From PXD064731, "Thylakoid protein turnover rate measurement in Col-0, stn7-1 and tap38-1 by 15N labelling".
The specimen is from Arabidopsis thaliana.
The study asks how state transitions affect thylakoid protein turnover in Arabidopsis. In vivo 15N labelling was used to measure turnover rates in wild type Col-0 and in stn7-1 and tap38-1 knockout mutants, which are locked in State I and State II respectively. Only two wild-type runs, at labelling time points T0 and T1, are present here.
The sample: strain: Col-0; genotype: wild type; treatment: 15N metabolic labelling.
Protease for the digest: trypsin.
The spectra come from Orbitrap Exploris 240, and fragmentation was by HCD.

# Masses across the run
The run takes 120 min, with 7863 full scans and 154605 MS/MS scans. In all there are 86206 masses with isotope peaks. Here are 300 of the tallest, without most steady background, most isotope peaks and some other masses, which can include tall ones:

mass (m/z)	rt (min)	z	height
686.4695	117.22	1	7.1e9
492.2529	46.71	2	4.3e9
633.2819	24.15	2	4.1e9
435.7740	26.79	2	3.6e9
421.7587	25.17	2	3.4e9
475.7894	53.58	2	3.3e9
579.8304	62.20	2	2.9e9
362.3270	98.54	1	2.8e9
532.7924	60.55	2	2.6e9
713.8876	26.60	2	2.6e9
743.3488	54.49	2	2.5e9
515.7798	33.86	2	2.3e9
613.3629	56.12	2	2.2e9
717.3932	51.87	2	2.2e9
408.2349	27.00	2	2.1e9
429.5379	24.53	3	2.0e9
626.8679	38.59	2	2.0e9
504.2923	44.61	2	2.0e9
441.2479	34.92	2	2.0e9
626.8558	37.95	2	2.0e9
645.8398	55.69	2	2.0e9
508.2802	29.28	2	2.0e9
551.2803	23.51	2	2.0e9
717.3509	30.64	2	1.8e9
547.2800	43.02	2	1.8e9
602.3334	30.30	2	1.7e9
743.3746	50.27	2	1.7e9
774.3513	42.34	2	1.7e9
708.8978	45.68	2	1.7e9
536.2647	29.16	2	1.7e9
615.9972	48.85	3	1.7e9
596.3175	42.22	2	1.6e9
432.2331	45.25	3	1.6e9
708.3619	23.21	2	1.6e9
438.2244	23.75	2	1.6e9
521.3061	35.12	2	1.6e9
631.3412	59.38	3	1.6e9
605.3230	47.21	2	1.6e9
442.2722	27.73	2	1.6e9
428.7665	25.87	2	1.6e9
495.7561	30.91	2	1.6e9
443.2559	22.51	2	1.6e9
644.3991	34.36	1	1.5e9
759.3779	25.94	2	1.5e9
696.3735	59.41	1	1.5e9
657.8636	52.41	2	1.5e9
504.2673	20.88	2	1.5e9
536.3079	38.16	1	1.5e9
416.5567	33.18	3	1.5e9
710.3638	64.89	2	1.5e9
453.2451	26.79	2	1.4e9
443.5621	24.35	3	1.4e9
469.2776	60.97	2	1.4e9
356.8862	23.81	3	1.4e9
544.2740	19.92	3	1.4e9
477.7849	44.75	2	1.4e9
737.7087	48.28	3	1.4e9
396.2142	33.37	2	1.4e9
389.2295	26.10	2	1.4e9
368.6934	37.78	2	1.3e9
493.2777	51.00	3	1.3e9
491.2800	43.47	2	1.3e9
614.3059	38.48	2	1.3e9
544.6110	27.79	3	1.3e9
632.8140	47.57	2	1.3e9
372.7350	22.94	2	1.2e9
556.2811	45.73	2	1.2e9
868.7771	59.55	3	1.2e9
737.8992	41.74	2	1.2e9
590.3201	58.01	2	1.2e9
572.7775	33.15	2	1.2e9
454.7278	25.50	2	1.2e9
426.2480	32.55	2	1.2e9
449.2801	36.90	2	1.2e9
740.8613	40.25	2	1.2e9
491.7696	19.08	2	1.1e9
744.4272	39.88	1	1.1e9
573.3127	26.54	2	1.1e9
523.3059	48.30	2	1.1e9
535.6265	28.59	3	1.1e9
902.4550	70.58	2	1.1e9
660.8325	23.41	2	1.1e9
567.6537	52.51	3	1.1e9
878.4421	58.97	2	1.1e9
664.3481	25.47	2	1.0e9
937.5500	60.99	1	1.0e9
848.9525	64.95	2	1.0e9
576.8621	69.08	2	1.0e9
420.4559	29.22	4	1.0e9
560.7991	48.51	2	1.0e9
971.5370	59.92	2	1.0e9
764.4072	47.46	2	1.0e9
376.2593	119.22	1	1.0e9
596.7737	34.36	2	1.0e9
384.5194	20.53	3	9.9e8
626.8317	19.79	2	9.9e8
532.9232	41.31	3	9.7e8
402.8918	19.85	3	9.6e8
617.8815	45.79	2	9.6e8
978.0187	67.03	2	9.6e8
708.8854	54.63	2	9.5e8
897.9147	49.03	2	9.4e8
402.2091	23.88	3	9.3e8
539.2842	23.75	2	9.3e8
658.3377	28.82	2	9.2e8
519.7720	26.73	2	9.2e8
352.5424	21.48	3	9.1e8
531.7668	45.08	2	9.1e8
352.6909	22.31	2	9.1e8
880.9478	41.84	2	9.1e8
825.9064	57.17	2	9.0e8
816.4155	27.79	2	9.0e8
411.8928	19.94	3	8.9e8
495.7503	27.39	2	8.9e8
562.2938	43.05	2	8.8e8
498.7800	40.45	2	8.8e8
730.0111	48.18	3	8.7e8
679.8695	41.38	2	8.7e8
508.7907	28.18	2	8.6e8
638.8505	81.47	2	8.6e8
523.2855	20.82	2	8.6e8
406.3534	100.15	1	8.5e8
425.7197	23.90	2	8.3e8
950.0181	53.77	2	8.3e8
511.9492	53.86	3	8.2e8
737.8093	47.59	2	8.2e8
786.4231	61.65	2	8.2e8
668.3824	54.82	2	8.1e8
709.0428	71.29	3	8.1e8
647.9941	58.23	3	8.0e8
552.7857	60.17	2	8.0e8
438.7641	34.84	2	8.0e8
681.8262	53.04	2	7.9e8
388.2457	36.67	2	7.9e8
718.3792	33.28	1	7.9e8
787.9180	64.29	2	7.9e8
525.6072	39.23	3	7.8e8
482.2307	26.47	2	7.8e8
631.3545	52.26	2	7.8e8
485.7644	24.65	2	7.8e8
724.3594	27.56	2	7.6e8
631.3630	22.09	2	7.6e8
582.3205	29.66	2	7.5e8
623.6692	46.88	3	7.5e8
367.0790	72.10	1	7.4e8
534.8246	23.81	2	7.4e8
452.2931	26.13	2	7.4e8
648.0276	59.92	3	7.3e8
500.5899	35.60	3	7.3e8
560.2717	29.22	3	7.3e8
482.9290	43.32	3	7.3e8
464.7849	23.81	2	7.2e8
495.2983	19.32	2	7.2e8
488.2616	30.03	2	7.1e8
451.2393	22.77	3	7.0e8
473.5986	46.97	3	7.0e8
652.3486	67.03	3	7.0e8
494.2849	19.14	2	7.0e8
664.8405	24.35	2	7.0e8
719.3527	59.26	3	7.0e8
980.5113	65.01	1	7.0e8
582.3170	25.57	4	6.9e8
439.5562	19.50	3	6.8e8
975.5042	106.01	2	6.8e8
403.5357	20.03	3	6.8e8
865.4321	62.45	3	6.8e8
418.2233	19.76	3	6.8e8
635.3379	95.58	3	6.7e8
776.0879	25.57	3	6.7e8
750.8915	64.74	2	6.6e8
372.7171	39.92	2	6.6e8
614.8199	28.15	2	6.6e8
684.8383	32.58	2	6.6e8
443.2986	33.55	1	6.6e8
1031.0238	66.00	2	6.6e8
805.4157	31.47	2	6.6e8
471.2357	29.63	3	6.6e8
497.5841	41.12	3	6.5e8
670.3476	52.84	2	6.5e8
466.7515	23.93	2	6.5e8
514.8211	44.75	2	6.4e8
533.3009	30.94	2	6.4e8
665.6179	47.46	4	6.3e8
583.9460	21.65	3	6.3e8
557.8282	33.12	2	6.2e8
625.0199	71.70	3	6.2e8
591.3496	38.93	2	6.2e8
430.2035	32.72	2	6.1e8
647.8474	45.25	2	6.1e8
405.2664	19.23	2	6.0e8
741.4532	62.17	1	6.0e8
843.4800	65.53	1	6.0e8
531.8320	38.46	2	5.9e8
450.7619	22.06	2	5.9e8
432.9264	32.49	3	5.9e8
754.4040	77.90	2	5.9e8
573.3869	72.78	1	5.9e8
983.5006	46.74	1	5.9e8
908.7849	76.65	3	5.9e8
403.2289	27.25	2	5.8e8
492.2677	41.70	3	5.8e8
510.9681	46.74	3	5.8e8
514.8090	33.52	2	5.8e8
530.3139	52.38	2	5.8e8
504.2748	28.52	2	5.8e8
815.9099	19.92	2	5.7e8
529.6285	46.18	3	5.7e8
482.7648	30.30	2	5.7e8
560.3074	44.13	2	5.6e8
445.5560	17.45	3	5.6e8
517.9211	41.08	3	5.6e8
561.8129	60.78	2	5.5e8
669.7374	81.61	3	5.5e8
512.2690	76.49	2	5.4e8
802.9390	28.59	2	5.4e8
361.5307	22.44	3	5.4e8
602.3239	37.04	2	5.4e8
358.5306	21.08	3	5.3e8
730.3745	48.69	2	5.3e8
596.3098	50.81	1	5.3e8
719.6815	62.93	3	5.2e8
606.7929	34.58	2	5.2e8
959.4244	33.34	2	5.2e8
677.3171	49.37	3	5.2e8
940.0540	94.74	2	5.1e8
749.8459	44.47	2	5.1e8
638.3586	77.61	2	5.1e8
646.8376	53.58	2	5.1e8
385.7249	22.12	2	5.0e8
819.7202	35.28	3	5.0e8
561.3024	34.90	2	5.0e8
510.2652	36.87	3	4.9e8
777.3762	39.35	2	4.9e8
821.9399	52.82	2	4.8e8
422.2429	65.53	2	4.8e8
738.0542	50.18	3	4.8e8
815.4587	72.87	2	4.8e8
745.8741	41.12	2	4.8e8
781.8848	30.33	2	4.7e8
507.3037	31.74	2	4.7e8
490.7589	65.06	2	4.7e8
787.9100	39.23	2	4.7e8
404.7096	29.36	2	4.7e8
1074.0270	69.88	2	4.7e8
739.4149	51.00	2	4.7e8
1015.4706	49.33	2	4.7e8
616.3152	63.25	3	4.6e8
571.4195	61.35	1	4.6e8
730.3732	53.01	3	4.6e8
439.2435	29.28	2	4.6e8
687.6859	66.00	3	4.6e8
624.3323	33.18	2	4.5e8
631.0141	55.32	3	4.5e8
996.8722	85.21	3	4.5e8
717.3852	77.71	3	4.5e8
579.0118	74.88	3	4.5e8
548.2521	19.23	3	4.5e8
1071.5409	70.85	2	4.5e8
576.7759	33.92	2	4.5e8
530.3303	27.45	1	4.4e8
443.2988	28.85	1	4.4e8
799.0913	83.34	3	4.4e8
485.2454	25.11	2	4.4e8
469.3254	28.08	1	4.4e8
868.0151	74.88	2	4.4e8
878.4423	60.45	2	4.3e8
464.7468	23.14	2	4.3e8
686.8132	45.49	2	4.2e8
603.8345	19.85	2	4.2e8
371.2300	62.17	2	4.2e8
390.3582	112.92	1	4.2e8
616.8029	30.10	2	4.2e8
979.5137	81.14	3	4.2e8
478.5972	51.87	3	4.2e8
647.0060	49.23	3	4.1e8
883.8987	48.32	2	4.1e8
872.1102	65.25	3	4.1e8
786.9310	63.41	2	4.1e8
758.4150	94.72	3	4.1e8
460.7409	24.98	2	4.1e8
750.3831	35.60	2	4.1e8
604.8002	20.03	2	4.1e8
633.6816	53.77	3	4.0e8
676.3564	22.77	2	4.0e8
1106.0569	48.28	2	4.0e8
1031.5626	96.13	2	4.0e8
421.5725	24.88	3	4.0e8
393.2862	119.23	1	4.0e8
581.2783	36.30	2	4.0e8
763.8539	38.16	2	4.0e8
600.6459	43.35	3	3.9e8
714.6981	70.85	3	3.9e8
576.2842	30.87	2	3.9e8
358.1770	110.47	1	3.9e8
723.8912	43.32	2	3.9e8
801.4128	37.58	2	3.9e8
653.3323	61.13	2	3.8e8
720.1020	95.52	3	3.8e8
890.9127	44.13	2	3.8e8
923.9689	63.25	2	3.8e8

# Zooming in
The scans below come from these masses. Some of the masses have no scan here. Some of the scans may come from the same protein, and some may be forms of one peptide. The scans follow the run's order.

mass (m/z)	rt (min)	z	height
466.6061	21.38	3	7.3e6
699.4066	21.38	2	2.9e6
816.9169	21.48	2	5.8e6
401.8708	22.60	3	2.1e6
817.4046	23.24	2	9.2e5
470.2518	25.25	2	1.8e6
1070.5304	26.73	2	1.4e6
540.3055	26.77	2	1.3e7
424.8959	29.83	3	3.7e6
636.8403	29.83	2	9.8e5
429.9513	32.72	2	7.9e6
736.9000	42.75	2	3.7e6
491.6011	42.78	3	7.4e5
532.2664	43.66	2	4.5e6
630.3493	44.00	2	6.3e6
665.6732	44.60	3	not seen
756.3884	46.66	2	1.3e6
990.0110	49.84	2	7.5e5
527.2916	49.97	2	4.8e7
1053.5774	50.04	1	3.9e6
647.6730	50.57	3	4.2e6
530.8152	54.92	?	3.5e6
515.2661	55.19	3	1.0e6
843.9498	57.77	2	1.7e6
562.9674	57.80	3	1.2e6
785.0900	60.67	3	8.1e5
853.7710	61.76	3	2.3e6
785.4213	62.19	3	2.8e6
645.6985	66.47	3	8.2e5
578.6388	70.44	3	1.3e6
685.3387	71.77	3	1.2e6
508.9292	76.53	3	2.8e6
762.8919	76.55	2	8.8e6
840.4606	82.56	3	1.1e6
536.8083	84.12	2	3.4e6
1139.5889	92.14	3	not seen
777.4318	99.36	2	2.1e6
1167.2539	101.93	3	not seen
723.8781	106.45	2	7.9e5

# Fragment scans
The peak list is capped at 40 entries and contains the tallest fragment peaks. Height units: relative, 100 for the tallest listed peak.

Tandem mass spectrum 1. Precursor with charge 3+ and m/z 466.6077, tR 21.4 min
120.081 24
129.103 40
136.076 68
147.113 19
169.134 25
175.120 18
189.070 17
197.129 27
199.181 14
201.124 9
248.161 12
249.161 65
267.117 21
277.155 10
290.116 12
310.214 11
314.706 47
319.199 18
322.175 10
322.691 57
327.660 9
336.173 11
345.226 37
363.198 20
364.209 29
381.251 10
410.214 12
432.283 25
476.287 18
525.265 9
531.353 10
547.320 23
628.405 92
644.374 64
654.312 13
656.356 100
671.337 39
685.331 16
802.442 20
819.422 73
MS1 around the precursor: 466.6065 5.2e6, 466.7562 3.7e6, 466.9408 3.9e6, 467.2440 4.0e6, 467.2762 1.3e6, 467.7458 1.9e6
Call: VEKGEQVPVIATK
Estimated confidence: confident
From: Magnesium-chelatase subunit ChlI-1, chloroplastic (CHLI1, P16127)
Annotation: y1-H2O (129.103), y1 (147.113), a2 (201.124), y2 (248.161), internal PVI (310.214), y6^2+ (314.706), y3 (319.199), b6-NH3^2+ (327.660), b6^2+ (336.173), internal PVIA (381.251), y4 (432.283), b5-H2O (525.265), y5 (531.353), y6 (628.405), b6-NH3 (654.312), b6 (671.337)

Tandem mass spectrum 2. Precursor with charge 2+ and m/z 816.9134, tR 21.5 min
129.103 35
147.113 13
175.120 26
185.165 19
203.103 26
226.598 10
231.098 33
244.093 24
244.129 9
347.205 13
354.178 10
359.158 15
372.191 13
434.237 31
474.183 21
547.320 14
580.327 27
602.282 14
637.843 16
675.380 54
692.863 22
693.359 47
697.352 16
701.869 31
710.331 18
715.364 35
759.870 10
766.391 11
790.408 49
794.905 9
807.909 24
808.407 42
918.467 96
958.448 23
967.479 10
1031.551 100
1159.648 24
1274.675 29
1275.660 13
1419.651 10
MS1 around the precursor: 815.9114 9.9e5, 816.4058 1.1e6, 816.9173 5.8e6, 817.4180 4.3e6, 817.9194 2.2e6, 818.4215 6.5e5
Call: TEQDKLQDQISTAR
Estimated confidence: confident
From: Magnesium-chelatase subunit ChlI-1, chloroplastic (CHLI1, P16127)
Annotation: y1 (175.120), a2 (203.103), b2 (231.098), internal QD (244.093), internal DK (244.129), y3 (347.205), b3 (359.158), internal QDK (372.191), y4 (434.237), b4 (474.183), y5 (547.320), y10^2+ (580.327), b5 (602.282), y11^2+ (637.843), y6 (675.380), y12-H2O^2+ (692.863), y12-NH3^2+ (693.359), b6-H2O (697.352), y12^2+ (701.869), b6 (715.364), y13^2+ (766.391), y7 (790.408), parent-H2O^2+ (807.909), parent-NH3^2+ (808.407), y8 (918.467), b8 (958.448), y9 (1031.551), y10 (1159.648), y11 (1274.675)

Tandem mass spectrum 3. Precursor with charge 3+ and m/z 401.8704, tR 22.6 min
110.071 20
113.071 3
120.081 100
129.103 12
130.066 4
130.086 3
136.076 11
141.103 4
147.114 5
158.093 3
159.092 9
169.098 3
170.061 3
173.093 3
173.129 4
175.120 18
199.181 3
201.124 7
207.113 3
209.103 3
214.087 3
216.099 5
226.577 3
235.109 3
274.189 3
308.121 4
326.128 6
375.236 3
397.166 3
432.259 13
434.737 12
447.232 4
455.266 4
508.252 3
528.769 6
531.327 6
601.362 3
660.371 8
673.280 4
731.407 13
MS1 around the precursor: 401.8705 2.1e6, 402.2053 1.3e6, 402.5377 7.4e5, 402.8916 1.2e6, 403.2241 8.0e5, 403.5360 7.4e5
Call: FGMHAQ[Deamidated]VGTVR
Estimated confidence: confident
From: Magnesium-chelatase subunit ChlI-1, chloroplastic (CHLI1, P16127) (or a close relative)
Annotation: Imm-H (110.071), Imm-F (120.081), y1-NH3 (158.093), internal TV-CO (173.129), y1 (175.120), internal TV (201.124), internal HA (209.103), y2 (274.189), internal GMH (326.128), y3 (375.236), internal GMHA (397.166), y4 (432.259), y8^2+ (434.737), y10^2+ (528.769), y5 (531.327), y6 (660.371), b6 (673.280), y7 (731.407)

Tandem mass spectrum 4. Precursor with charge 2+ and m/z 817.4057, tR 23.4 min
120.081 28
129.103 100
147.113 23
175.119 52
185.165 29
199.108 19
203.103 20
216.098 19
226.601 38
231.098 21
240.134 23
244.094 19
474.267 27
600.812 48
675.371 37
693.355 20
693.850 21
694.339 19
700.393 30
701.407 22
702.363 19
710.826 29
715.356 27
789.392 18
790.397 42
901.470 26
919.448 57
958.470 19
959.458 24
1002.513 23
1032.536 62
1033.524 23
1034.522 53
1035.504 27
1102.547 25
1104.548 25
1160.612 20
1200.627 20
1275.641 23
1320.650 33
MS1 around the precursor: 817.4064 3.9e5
Relative to scan 2, this peptide measures about 0.98 Da heavier. Shared peaks include that scan's b2, b6, y1, y6 and y7. Shifted by that mass, divided by the ion's charge: scan 2's y8 to 919.448, y9 to 1032.536, y10 to 1160.612, y11 to 1275.641, y12^2+ to 702.363.
Call: TEQDKLQ[Deamidated]DQISTAR
Estimated confidence: confident
From: Magnesium-chelatase subunit ChlI-1, chloroplastic (CHLI1, P16127)
Annotation: y1 (175.119), a2 (203.103), b2 (231.098), y6 (675.371), y12-H2O^2+ (693.355), y12-NH3^2+ (693.850), y12^2+ (702.363), b6 (715.356), y7 (790.397), y8 (919.448), y9 (1032.536), y10 (1160.612), y11 (1275.641)

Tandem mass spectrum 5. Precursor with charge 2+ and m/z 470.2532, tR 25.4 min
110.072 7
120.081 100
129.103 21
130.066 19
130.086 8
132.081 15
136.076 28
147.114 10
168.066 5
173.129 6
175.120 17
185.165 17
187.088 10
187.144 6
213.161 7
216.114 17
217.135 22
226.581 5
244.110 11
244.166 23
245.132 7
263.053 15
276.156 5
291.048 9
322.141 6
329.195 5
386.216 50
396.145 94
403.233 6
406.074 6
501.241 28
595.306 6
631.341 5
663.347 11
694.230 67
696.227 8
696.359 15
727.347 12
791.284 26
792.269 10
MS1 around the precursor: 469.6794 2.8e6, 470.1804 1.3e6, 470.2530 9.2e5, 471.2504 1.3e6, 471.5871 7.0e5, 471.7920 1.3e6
Call: VLYM[Oxidation]EIR
Estimated confidence: fairly confident
From: Photosystem I assembly protein Ycf4 (ycf4, P56788)
Annotation: Imm-Y (136.076), y1 (175.120), a2 (185.165), b2 (213.161), y5-CH4SO (663.347), y5 (727.347)

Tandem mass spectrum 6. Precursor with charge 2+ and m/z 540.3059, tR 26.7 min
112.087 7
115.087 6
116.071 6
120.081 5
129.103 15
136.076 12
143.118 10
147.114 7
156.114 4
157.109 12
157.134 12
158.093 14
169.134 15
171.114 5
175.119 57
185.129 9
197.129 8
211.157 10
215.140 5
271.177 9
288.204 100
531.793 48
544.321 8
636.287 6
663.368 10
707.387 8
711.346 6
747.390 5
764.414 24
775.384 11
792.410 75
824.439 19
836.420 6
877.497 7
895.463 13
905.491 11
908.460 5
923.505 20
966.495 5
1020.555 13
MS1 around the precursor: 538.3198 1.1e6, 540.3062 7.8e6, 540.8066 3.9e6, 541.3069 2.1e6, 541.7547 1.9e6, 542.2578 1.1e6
Call: RVLYMEIR
Estimated confidence: confident
From: Photosystem I assembly protein Ycf4 (ycf4, P56788)
Annotation: Imm-R-NH3 (112.087), Imm-Y (136.076), y1-H2O (157.109), y1-NH3 (158.093), y1 (175.119), y2-NH3 (271.177), y2 (288.204), parent-NH3^2+ (531.793), b5 (663.368), y5 (711.346), a6 (764.414), b6-NH3 (775.384), b6 (792.410), y6 (824.439), a7 (877.497), b7 (905.491), y7 (923.505)

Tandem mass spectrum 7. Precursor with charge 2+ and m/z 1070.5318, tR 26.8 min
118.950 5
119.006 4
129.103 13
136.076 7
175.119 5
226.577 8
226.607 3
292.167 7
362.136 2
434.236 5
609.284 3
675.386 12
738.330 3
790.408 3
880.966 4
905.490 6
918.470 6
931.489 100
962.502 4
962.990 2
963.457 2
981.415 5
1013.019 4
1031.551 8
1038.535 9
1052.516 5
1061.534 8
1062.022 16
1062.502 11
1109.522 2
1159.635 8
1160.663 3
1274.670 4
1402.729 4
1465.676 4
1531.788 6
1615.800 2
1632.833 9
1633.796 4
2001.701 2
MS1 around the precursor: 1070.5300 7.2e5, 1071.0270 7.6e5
Compared with scan 2, this peptide measures about 507.24 Da heavier. Recurring here: that scan's y1, y4, y6, y7, y8, y9, y10 and y11. Shifted by that mass: that scan's b2 to 738.330 (b6 here), b4 to 981.415 (b8 here), b5 to 1109.522 (b9 here), b8 to 1465.676 (b12 here).
Call: DTYKTEQDKLQDQISTAR
Estimated confidence: confident
From: Magnesium-chelatase subunit ChlI-1, chloroplastic (CHLI1, P16127)
Annotation: Imm-Y (136.076), y1 (175.119), internal YK (292.167), b3-H2O (362.136), y4 (434.236), b5 (609.284), y6 (675.386), b6 (738.330), y7 (790.408), y15^2+ (880.966), y8 (918.470), y16^2+ (962.502), b8 (981.415), y17^2+ (1013.019), y9 (1031.551), parent-H2O^2+ (1061.534), parent-NH3^2+ (1062.022), b9 (1109.522), y10 (1159.635), y11 (1274.670), y12 (1402.729), b12 (1465.676), y13 (1531.788), y14-NH3 (1615.800), y14 (1632.833)

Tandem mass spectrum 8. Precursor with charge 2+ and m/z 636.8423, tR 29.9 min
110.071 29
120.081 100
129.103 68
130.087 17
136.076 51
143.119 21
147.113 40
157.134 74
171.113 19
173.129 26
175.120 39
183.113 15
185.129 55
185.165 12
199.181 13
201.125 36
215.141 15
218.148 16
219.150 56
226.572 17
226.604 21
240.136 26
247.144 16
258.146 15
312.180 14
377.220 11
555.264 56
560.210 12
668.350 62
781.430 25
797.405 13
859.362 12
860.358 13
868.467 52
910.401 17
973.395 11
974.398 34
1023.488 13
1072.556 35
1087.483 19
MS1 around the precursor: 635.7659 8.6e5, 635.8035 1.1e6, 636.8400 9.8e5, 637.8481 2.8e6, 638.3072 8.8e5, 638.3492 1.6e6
Call: VTGFSIIGGEHR
Estimated confidence: confident
From: Abscisic acid receptor PYR1 (PYR1, O49686)
Annotation: Imm-H (110.071), Imm-F (120.081), internal IG-CO (143.119), internal IG (171.113), a2 (173.129), y1 (175.120), b2-H2O (183.113), b2 (201.125), b3-H2O (240.136), b3 (258.146), y2 (312.180), y5 (555.264), y6 (668.350), y7 (781.430), y8 (868.467), y10 (1072.556)

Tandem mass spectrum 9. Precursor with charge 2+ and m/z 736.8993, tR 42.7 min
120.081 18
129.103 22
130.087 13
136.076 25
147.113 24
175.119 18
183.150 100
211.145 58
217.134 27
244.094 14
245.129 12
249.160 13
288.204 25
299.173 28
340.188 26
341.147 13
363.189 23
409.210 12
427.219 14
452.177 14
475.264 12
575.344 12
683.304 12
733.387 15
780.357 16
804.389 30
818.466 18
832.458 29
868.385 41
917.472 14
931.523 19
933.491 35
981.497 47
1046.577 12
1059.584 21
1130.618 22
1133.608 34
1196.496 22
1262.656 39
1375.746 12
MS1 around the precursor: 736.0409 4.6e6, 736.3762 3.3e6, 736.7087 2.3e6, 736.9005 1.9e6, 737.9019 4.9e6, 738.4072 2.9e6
Call: PLESIDSGVLVSEK
Estimated confidence: confident
From: Magnesium-chelatase subunit ChlI-1, chloroplastic (CHLI1, P16127)
Annotation: y1-H2O (129.103), y1-NH3 (130.087), y1 (147.113), a2 (183.150), b2 (211.145), b3 (340.188), y3 (363.189), b4-H2O (409.210), b4 (427.219), y5 (575.344), y8 (818.466), y9 (933.491), y10 (1046.577), y11 (1133.608), y12 (1262.656), y13 (1375.746)

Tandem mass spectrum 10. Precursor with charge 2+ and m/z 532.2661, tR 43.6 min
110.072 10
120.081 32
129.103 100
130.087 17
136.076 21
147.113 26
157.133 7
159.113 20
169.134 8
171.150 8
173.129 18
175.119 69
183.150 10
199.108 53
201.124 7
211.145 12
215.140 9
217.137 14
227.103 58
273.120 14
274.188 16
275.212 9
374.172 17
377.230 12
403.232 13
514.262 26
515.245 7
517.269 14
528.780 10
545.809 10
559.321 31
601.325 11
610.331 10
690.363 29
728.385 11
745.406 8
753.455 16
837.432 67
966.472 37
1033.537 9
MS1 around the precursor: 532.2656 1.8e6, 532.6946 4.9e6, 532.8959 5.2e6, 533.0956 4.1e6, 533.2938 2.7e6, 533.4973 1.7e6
Call: PEFMGVEVR
Estimated confidence: confident
From: Magnesium-chelatase subunit ChlI-1, chloroplastic (CHLI1, P16127)
Annotation: Imm-F (120.081), y1 (175.119), a2 (199.108), b2 (227.103), y2 (274.188), b3 (374.172), y3 (403.232), y5 (559.321), y6 (690.363), y7 (837.432), y8 (966.472)

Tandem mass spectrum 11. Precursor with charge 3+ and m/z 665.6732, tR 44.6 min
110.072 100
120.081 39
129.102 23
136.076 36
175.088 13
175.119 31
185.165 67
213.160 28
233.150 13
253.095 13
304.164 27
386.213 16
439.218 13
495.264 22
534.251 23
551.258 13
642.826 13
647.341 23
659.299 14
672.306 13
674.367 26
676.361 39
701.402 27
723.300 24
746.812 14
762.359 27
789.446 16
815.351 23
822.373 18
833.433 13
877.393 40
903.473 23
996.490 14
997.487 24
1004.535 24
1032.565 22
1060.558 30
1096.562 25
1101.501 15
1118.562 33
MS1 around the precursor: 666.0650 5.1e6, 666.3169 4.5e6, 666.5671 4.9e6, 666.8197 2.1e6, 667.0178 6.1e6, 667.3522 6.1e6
Call: SARPVYPFAAIVGQDEM[Oxidation]K
Estimated confidence: fairly confident
From: Magnesium-chelatase subunit ChlI-1, chloroplastic (CHLI1, P16127) (or a close relative)
Annotation: Imm-F (120.081), y1-H2O (129.102), Imm-Y (136.076), b7^2+ (386.213), b9^2+ (495.264), y6-CH4SO (659.299), b6 (674.367), y6 (723.300), y7 (822.373), a10 (1032.565), b10 (1060.558)

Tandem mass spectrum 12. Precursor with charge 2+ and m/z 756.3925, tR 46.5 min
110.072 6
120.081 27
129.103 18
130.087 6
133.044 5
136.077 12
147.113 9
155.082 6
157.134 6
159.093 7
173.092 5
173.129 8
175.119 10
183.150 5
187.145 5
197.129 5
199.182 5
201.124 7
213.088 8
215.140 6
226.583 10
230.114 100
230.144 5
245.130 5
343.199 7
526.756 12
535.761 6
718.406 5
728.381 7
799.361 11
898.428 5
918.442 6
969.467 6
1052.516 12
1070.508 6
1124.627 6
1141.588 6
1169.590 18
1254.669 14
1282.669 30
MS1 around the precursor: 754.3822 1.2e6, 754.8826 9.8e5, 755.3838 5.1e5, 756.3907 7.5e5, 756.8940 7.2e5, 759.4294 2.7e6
Call: DRVTPDDVATVIPN
Estimated confidence: confident
From: Magnesium-chelatase subunit ChlI-1, chloroplastic (CHLI1, P16127)
Annotation: internal AT-H2O (155.082), internal AT (173.092), internal VT-CO (173.129), internal VT (201.124), y2-NH3 (213.088), y2 (230.114), y3 (343.199), b10-H2O^2+ (526.756), b10^2+ (535.761), b7 (799.361), b8 (898.428), b9 (969.467), b10 (1070.508), y11 (1141.588), b11 (1169.590), a12 (1254.669), b12 (1282.669)

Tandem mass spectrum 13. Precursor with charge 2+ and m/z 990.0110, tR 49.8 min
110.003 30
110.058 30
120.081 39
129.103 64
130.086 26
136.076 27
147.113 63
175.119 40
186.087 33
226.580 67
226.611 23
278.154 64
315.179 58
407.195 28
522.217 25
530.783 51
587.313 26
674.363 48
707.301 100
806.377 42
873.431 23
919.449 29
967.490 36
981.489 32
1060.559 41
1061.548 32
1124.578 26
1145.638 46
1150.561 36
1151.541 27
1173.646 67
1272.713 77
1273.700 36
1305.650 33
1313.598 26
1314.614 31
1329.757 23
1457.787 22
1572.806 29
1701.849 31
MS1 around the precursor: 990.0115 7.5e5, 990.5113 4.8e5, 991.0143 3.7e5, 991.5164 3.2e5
Against scan 11, this peptide measures about 15.99 Da lighter. Shared peaks include scan 11's b6 and b10. Shifted by that mass: scan 11's y6 to 707.301, y7 to 806.377.
Call: SARPVYPFAAIVGQDEMK
Estimated confidence: confident
From: Magnesium-chelatase subunit ChlI-1, chloroplastic (CHLI1, P16127) (or a close relative)
Annotation: Imm-F (120.081), y1-H2O (129.103), y1-NH3 (130.086), Imm-Y (136.076), y1 (147.113), internal GQ (186.087), y2 (278.154), b3 (315.179), y3 (407.195), y4 (522.217), b10^2+ (530.783), b11^2+ (587.313), b6 (674.363), y6 (707.301), y7 (806.377), y8 (919.449), parent-NH3^2+ (981.489), b10 (1060.559), y10 (1061.548), b11 (1173.646), b12 (1272.713), y12 (1305.650), b13 (1329.757), b14 (1457.787), b15 (1572.806), b16 (1701.849)

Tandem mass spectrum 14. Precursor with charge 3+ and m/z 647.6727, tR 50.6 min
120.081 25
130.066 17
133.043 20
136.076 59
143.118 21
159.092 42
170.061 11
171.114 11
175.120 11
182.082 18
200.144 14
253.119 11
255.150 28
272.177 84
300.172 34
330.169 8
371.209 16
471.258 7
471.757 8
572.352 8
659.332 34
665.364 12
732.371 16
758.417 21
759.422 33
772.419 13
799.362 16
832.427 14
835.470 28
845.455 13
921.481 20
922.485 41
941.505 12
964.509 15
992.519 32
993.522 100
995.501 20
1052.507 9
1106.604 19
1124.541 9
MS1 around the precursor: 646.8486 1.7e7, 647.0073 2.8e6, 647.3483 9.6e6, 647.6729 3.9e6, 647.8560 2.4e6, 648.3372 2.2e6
Compared with scan 12, the neutral mass is about 429.23 Da heavier. Recurring here: that scan's b7. Shifted by that mass: scan 12's y2 to 659.332 (y5 here), y3 to 772.419 (y6 here).
Call: DRVTPDDVATVIPNC[Carbamidomethyl]LR
Estimated confidence: fairly confident
From: Magnesium-chelatase subunit ChlI-1, chloroplastic (CHLI1, P16127)
Annotation: Imm-C(cam) (133.043), y1 (175.120), y5^2+ (330.169), b3 (371.209), y5 (659.332), y6 (772.419), b7 (799.362), b10-H2O (1052.507)
Likely co-fragmented peptide: WLAYGEIINGR (2+), giving b2 (300.172), y5 (572.352), y7 (758.417), y8 (921.481), y9 (992.519)

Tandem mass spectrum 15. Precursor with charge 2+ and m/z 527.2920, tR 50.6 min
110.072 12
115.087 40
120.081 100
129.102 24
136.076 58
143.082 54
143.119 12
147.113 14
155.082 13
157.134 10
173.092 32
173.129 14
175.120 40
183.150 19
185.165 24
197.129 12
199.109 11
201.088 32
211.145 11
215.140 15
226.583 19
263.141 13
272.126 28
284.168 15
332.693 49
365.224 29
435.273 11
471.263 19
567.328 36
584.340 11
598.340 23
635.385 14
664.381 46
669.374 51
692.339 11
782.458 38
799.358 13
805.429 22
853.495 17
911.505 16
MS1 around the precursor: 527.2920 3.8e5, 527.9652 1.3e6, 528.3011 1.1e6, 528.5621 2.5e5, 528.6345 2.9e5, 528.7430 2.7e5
Call: AAELAYFLR
Estimated confidence: confident
From: Photosystem I assembly protein Ycf4 (ycf4, P56788)
Annotation: a2 (115.087), Imm-F (120.081), Imm-Y (136.076), b2 (143.082), internal AE-CO (173.092), y1 (175.120), internal AE (201.088), b3 (272.126), y3 (435.273), y4 (598.340), y5 (669.374), y6 (782.458), y7 (911.505)
Likely co-fragmented peptide: GKFDPFLLPPTPPR (3+), giving y5 (567.328), y6 (664.381), b6 (692.339), b7 (805.429)

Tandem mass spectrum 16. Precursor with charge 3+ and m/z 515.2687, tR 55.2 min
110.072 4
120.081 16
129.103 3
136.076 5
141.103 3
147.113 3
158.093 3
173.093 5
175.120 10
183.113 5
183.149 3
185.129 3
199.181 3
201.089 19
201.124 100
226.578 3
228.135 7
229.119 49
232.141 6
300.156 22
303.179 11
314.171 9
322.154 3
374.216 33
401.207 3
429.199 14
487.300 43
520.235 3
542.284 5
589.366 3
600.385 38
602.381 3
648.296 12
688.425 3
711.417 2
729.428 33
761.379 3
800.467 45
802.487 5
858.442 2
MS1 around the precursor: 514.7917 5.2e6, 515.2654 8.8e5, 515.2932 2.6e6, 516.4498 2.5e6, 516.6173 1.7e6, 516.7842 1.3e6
Call: INMVDLPLGATEDR
Estimated confidence: fairly confident
From: Magnesium-chelatase subunit ChlI-1, chloroplastic (CHLI1, P16127) (or a close relative)
Annotation: y1-NH3 (158.093), y1 (175.120), b2 (228.135), y4 (520.235), y6 (648.296), y7 (761.379), y8 (858.442)
Likely co-fragmented peptide: DLAELIAAGR (2+), giving b2 (229.119), y2 (232.141), b3 (300.156), y3 (303.179), y4 (374.216), b4 (429.199), y5 (487.300), b5 (542.284), y6 (600.385), y7 (729.428), y8 (800.467)

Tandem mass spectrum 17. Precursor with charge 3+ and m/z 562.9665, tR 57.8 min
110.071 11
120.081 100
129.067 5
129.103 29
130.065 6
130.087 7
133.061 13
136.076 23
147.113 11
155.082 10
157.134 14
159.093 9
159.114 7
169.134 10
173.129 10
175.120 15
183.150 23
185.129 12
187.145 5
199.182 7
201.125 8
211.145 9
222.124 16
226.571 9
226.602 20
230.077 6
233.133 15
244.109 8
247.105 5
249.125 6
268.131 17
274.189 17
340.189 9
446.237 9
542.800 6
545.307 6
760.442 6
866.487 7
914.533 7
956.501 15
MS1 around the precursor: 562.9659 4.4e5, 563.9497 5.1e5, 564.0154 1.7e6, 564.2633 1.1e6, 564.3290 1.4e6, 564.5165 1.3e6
Call: ALMPIEISGETVGDVR
Estimated confidence: fairly confident
From: Cytokinin riboside 5'-monophosphate phosphoribohydrolase LOG8 (LOG8, Q84MC2)
Annotation: a2 (157.134), y1 (175.120), b2 (185.129), y2 (274.189), y4 (446.237), y5 (545.307)

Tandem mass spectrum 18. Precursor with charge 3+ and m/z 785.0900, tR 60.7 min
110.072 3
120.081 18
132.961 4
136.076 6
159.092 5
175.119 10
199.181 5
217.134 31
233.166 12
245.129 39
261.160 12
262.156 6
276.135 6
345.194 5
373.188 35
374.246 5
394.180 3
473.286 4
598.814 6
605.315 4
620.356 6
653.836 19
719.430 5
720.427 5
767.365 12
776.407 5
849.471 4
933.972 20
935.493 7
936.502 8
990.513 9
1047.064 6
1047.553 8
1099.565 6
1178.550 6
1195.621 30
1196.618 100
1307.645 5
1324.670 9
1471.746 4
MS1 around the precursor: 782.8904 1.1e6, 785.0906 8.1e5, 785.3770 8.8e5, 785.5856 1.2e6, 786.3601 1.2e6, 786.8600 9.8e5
Call: FILIGSGNPEEGELRPQLLDR
Estimated confidence: fairly confident
From: Magnesium-chelatase subunit ChlI-1, chloroplastic (CHLI1, P16127) (or a close relative)
Annotation: Imm-F (120.081), y1 (175.119), a2 (233.166), b2 (261.160), b3 (374.246), y13^2+ (776.407), y17^2+ (933.972), y18^2+ (990.513), y19^2+ (1047.064)

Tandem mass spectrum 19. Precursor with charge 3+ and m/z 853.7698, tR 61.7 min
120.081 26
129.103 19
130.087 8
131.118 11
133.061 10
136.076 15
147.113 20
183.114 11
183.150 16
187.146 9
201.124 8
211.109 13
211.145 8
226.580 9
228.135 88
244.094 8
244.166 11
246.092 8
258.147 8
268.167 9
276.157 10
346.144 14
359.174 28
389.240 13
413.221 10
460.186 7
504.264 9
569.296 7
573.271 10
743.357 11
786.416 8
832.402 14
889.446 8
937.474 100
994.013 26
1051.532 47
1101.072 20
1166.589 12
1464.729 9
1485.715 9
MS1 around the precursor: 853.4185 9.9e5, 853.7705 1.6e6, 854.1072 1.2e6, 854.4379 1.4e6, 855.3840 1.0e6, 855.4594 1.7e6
Call: INMVDLPLGATEDRVC[Carbamidomethyl]GTIDIEK
Estimated confidence: fairly confident
From: Magnesium-chelatase subunit ChlI-1, chloroplastic (CHLI1, P16127) (or a close relative)
Annotation: y1-H2O (129.103), y1-NH3 (130.087), y1 (147.113), internal LP-CO (183.150), b2-NH3 (211.109), internal LP (211.145), b2 (228.135), internal NM (246.092), y2-H2O (258.147), internal PLG (268.167), y2 (276.157), internal MVD (346.144), b3 (359.174), y3 (389.240), internal NMVD (460.186), y4 (504.264), internal PLGATE (569.296), b5 (573.271), y15^2+ (832.402), y17^2+ (937.474), y18^2+ (994.013), y19^2+ (1051.532), y20^2+ (1101.072), y21^2+ (1166.589)

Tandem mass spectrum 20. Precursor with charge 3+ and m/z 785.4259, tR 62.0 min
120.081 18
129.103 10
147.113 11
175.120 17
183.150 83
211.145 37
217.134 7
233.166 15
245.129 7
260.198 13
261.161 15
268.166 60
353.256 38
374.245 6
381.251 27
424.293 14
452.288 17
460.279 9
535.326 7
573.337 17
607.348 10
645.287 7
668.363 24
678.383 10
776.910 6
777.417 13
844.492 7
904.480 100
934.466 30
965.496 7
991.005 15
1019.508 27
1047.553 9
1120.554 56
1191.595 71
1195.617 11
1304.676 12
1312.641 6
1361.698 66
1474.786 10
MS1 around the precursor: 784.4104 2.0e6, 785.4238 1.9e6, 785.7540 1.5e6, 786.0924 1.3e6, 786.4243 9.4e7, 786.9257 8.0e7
Call: FILIGSGNPEEGELRPQ[Deamidated]LLDR
Estimated confidence: doubtful
From: Magnesium-chelatase subunit ChlI-1, chloroplastic (CHLI1, P16127) (or a close relative), if the peptide is right
Annotation: Imm-F (120.081), y1 (175.120), a2 (233.166), b2 (261.161), b3 (374.245), y13^2+ (776.910), y17^2+ (934.466), y18^2+ (991.005), y19^2+ (1047.553)

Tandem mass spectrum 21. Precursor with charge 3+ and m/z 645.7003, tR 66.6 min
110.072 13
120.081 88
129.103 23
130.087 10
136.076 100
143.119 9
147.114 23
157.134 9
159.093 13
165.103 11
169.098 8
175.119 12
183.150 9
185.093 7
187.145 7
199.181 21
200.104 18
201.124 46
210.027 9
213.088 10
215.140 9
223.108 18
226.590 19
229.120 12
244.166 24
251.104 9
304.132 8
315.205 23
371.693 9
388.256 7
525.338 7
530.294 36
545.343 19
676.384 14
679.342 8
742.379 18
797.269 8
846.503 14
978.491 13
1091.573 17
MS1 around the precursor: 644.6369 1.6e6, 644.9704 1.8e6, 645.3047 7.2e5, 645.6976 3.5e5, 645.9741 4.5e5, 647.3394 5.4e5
Call: KIDLVYGGGSVGLMGLISR
Estimated confidence: tentative
From: Cytokinin riboside 5'-monophosphate phosphoribohydrolase LOG8 (LOG8, Q84MC2), if the peptide is right
Annotation: Imm-Y (136.076), y1 (175.119), y5 (545.343), y6 (676.384), y8 (846.503)

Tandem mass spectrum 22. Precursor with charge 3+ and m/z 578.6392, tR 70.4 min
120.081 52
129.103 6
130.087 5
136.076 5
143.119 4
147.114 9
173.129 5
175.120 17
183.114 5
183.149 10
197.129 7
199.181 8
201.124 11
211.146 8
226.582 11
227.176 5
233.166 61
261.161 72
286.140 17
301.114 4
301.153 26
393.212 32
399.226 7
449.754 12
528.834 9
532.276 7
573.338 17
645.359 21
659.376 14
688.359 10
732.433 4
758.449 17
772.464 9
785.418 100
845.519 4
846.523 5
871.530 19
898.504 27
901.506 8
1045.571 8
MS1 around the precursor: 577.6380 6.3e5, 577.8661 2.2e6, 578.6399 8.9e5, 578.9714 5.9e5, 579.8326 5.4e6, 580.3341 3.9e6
Call: EVFSDAAIELGNELVK
Estimated confidence: fairly confident
From: Cytokinin riboside 5'-monophosphate phosphoribohydrolase LOG8 (LOG8, Q84MC2)
Annotation: Imm-F (120.081), y1-H2O (129.103), y1-NH3 (130.087), y1 (147.114), a2 (201.124), y6 (659.376), y7 (772.464), y8 (901.506)

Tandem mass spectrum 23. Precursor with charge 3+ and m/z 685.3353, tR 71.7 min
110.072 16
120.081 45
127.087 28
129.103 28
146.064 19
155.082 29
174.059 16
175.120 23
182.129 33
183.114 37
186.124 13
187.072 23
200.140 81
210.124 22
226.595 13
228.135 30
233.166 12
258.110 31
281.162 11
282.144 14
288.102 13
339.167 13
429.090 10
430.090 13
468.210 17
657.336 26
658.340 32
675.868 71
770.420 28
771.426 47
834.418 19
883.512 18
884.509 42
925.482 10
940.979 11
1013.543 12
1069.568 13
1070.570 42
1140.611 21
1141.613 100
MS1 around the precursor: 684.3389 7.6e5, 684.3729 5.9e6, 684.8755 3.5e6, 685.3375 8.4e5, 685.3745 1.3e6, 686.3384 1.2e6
Call: [Acetyl]-MNVDEEIQKLEEEIHR
Estimated confidence: fairly confident
From: Costars family protein At4g33640 (At4g33640, Q8LBN7)
Annotation: Imm-H (110.072), a1 (146.064), b1 (174.059), y1 (175.120), b2 (288.102), y13^2+ (834.418), y7 (925.482), y15^2+ (940.979)
Likely co-fragmented peptide: QVAGEILSFFTR (2+), giving b2 (228.135), y5 (657.336), y6 (770.420), y7 (883.512), y9 (1069.568), y10 (1140.611)

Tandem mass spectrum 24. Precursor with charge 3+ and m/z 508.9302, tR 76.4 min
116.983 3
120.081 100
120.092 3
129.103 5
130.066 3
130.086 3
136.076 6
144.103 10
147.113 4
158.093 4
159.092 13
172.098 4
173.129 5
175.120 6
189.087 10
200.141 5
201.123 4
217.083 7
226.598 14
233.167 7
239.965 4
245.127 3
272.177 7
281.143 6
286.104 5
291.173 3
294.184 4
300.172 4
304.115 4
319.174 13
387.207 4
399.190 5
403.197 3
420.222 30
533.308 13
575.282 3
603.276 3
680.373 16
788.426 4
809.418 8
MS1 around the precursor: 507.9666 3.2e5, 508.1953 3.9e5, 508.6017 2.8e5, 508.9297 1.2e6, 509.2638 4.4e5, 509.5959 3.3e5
Call: SESIWIEFITGSR
Estimated confidence: confident
From: Photosystem I assembly protein Ycf4 (ycf4, P56788)
Annotation: Imm-F (120.081), y1-NH3 (158.093), Imm-W (159.092), internal SI-CO (173.129), y1 (175.120), a2 (189.087), internal SI (201.123), b2 (217.083), y2-NH3 (245.127), internal IW-CO (272.177), b3-H2O (286.104), internal IW (300.172), b3 (304.115), y3 (319.174), internal SIW (387.207), b4-H2O (399.190), y4-NH3 (403.197), y4 (420.222), y5 (533.308), a5 (575.282), b5 (603.276), y6 (680.373), y7 (809.418)

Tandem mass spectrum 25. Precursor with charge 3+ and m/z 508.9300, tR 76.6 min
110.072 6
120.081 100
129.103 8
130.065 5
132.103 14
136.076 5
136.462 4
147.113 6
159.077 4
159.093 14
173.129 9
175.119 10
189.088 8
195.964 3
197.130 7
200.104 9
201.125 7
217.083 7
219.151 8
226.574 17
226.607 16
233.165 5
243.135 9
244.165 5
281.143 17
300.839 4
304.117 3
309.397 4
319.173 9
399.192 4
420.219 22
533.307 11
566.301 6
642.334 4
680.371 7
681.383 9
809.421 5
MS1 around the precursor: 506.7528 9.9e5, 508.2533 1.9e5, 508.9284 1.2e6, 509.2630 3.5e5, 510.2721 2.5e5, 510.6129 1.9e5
Same precursor as scan 24 and at about the same time. Recurring here: that scan's b2, b3, y1, y3, y4, y5, y6 and y7.
Call: SESIWIEFITGSR
Estimated confidence: confident
From: Photosystem I assembly protein Ycf4 (ycf4, P56788)
Annotation: Imm-F (120.081), internal TG (159.077), Imm-W (159.093), internal SI-CO (173.129), y1 (175.119), a2 (189.088), internal SI (201.125), b2 (217.083), internal IE (243.135), b3 (304.117), y3 (319.173), b4-H2O (399.192), y4 (420.219), y5 (533.307), y6 (680.371), y7 (809.421)

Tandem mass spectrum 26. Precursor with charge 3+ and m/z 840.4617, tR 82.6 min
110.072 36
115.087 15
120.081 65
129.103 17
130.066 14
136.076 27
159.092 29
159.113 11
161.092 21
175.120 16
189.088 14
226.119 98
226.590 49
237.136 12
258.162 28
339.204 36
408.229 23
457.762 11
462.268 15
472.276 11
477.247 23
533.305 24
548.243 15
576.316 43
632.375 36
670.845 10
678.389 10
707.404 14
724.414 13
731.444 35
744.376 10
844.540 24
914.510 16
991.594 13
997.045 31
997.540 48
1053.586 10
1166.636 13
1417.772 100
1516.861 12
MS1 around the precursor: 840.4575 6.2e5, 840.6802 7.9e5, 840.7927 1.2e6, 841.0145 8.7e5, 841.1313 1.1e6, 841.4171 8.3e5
Call: TSPQIPEIHVPEEAFLVVASSLR
Estimated confidence: confident
From: Reticulon-like protein B5 (RTNLB5, O82352)
Annotation: Imm-H (110.072), Imm-F (120.081), a2 (161.092), y1 (175.120), b2 (189.088), internal PQ (226.119), internal HV (237.136), internal PQI (339.204), y4 (462.268), internal PEIH (477.247), y5 (533.305), internal PEIHV (576.316), y6 (632.375), internal PQIPEI (678.389), y7 (731.444), y9 (991.594), y18^2+ (997.045), y18^2+ isotope (997.540), y19^2+ (1053.586), y13 (1417.772)

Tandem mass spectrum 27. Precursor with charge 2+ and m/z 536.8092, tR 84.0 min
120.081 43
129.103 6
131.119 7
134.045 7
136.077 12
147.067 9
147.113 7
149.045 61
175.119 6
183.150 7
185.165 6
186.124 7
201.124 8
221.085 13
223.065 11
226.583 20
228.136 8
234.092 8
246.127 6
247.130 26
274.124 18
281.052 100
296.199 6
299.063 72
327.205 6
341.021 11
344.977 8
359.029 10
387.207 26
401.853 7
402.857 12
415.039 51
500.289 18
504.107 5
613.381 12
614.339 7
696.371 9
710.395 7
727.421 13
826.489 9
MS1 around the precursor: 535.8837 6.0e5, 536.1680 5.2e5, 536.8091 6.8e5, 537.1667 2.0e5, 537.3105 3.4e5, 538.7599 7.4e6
Call: LC[Carbamidomethyl]LLLNVID
Estimated confidence: confident
From: Magnesium-chelatase subunit ChlI-1, chloroplastic (CHLI1, P16127) (or a close relative)
Annotation: y1 (134.045), a2 (246.127), y2 (247.130), b2 (274.124), internal LNV (327.205), b3 (387.207), b4 (500.289), b5 (613.381), b6-NH3 (710.395), b6 (727.421), b7 (826.489)

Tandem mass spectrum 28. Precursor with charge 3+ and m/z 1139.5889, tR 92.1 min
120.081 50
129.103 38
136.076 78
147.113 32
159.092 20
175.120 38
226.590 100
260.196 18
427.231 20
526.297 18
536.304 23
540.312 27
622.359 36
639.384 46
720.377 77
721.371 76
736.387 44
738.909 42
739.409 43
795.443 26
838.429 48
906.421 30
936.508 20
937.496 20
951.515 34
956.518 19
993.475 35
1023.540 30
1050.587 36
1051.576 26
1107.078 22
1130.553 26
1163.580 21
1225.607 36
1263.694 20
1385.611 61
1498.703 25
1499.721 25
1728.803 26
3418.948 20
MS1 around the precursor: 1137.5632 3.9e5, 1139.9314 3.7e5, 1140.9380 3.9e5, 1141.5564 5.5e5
Call: LNAQLVPKPSEVEALVTEIC[Carbamidomethyl]DSSSIAEFELK
Estimated confidence: confident
From: Lipoyl-binding domain-containing protein (Q9LW10)
Annotation: Imm-F (120.081), y1-H2O (129.103), y1 (147.113), y2 (260.196), b4 (427.231), y4 (536.304), b5 (540.312), b6-NH3 (622.359), b6 (639.384), y6 (736.387), b14^2+ (738.909), b14^2+ isotope (739.409), b15^2+ (795.443), y8 (936.508), b18-NH3^2+ (951.515), y9 (1023.540), y11 (1225.607), y12 (1385.611), y13 (1498.703), y15 (1728.803)

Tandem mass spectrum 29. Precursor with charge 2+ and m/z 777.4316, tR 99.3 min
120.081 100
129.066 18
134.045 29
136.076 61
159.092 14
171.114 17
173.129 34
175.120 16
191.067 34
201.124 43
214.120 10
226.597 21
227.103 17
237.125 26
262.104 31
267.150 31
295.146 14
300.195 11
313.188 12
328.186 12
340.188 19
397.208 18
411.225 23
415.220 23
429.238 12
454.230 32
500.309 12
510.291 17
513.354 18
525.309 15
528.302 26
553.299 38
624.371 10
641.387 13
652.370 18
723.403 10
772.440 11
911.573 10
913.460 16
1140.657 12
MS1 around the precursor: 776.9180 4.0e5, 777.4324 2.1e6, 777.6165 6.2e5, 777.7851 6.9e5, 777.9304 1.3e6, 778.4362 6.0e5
Call: SLVDLLPEINVVAGD
Estimated confidence: confident
From: Magnesium-chelatase subunit ChlI-1, chloroplastic (CHLI1, P16127)
Annotation: y1 (134.045), a2 (173.129), y2 (191.067), b2 (201.124), y3 (262.104), b3 (300.195), internal NVV (313.188), internal LVD (328.186), internal LPE (340.188), b4-H2O (397.208), b4 (415.220), internal PEIN (454.230), a5 (500.309), b5-H2O (510.291), b5 (528.302), internal PEINV (553.299), b6 (641.387), internal PEINVV (652.370), y9 (913.460)

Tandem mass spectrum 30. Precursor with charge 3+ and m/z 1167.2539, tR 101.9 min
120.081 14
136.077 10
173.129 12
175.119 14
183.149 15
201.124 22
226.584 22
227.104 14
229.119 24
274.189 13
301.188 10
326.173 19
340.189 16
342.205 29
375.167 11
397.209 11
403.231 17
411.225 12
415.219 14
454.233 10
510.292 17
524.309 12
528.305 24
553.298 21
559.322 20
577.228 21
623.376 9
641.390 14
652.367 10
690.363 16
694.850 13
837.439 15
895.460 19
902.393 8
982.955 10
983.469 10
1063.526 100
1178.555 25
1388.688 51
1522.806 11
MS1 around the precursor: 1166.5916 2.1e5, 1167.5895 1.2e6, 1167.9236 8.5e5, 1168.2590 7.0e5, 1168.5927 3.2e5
Compared with scan 29, this peptide measures about 1945.89 Da heavier. Recurring here: scan 29's b2, b4, b5 and b6.
Call: SLVDLLPEINVVAGDPYNSDPIDPEFMGVEVR
Estimated confidence: fairly confident
From: Magnesium-chelatase subunit ChlI-1, chloroplastic (CHLI1, P16127)
Annotation: Imm-F (120.081), Imm-Y (136.077), a2 (173.129), y1 (175.119), b2 (201.124), internal PE (227.104), internal DL (229.119), y2 (274.189), internal DPI (326.173), internal LPE (340.189), internal DLL (342.205), internal PYN (375.167), b4-H2O (397.209), y3 (403.231), b4 (415.219), internal PEIN (454.233), b5-H2O (510.292), b5 (528.305), internal PEINV (553.298), y5 (559.322), internal PYNSD (577.228), b6-H2O (623.376), b6 (641.390), internal PEINVV (652.367), y6 (690.363), y12^2+ (694.850), y7 (837.439), y17^2+ (982.955), y9 (1063.526), y10 (1178.555), y12 (1388.688)

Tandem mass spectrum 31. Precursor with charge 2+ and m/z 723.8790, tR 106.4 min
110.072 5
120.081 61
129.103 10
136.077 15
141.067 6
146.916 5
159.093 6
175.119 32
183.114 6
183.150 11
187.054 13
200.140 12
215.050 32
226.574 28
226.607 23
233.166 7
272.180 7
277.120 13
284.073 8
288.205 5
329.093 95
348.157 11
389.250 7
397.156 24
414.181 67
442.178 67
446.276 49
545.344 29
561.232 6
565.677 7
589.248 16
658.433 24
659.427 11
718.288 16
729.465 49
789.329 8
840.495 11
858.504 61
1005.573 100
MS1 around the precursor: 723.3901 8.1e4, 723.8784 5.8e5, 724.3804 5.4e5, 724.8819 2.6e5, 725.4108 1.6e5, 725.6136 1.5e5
Call: C[Pyro-carbamidomethyl]ANIFEALVGTLR
Estimated confidence: leaning
From: Costars family protein At4g33640 (At4g33640, Q8LBN7), if the peptide is right
Annotation: Imm-F (120.081), y1 (175.119), a2 (187.054), b2 (215.050), internal FE (277.120), y2 (288.205), b3 (329.093), internal FEA (348.157), y3 (389.250), a4 (414.181), b4 (442.178), y4 (446.276), y5 (545.344), b5 (589.248), y6 (658.433), b6 (718.288), y7 (729.465), b7 (789.329), y8-H2O (840.495), y8 (858.504), y9 (1005.573)

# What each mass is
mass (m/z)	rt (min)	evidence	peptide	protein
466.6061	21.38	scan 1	VEKGEQVPVIATK	CHLI1
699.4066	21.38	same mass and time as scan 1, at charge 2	VEKGEQVPVIATK	CHLI1
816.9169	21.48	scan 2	TEQDKLQDQISTAR	CHLI1
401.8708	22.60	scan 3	FGMHAQ[Deamidated]VGTVR	CHLI1 (or a close relative)
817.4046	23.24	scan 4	TEQDKLQ[Deamidated]DQISTAR	CHLI1
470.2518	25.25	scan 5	VLYM[Oxidation]EIR	ycf4
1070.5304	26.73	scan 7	DTYKTEQDKLQDQISTAR	CHLI1
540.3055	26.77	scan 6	RVLYMEIR	ycf4
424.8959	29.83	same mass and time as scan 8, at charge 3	VTGFSIIGGEHR	PYR1
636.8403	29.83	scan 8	VTGFSIIGGEHR	PYR1
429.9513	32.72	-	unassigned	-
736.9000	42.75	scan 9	PLESIDSGVLVSEK	CHLI1
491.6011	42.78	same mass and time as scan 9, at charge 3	PLESIDSGVLVSEK	CHLI1
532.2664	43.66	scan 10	PEFMGVEVR	CHLI1
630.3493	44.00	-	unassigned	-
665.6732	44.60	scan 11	SARPVYPFAAIVGQDEM[Oxidation]K	CHLI1 (or a close relative)
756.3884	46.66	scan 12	DRVTPDDVATVIPN	CHLI1
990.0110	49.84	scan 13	SARPVYPFAAIVGQDEMK	CHLI1 (or a close relative)
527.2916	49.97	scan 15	AAELAYFLR	ycf4
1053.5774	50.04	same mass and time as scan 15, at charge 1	AAELAYFLR	ycf4
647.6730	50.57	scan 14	DRVTPDDVATVIPNC[Carbamidomethyl]LR	CHLI1
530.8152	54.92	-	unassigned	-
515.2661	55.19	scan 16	INMVDLPLGATEDR	CHLI1 (or a close relative)
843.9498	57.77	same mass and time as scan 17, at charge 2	ALMPIEISGETVGDVR	LOG8
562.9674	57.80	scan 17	ALMPIEISGETVGDVR	LOG8
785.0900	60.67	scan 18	FILIGSGNPEEGELRPQLLDR	CHLI1 (or a close relative)
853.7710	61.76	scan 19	INMVDLPLGATEDRVC[Carbamidomethyl]GTIDIEK	CHLI1 (or a close relative)
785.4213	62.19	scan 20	FILIGSGNPEEGELRPQ[Deamidated]LLDR (only a guess)	CHLI1 (or a close relative), if the peptide is right
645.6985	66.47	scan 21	KIDLVYGGGSVGLMGLISR (uncertain)	LOG8, if the peptide is right
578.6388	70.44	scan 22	EVFSDAAIELGNELVK	LOG8
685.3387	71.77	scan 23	[Acetyl]-MNVDEEIQKLEEEIHR	At4g33640
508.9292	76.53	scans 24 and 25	SESIWIEFITGSR	ycf4
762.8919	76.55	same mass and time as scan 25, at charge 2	SESIWIEFITGSR	ycf4
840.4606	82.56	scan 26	TSPQIPEIHVPEEAFLVVASSLR	RTNLB5
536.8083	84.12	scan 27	LC[Carbamidomethyl]LLLNVID	CHLI1 (or a close relative)
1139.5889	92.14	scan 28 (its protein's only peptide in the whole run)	LNAQLVPKPSEVEALVTEIC[Carbamidomethyl]DSSSIAEFELK	Lipoyl-binding domain-containing protein (Q9LW10) (rests on one peptide)
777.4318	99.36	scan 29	SLVDLLPEINVVAGD	CHLI1
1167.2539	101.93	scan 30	SLVDLLPEINVVAGDPYNSDPIDPEFMGVEVR	CHLI1
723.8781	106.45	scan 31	C[Pyro-carbamidomethyl]ANIFEALVGTLR (uncertain)	At4g33640, if the peptide is right

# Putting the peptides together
- Scans 1, 2, 3, 4, 7, 9, 10, 11, 12, 13, 14, 16, 18, 19, 27, 29 and 30: 15 peptides of Magnesium-chelatase subunit ChlI-1, chloroplastic (CHLI1, P16127). These scans cover residues 83-109, 131-162, 165-200, 262-293, 317-334, 382-398 and 405-418 of its 424 residues. 6 of the peptides could also come from a close relative. Scan 20 may belong here too.
- Scans 5, 6, 15, 24 and 25: 4 peptides of Photosystem I assembly protein Ycf4 (ycf4, P56788). These scans cover residues 5-17, 140-147 and 170-178 of its 184 residues.
- Scans 17 and 22: 2 peptides of Cytokinin riboside 5'-monophosphate phosphoribohydrolase LOG8 (LOG8, Q84MC2). These scans cover residues 24-39 and 75-90 of its 216 residues. Scan 21 may belong here too.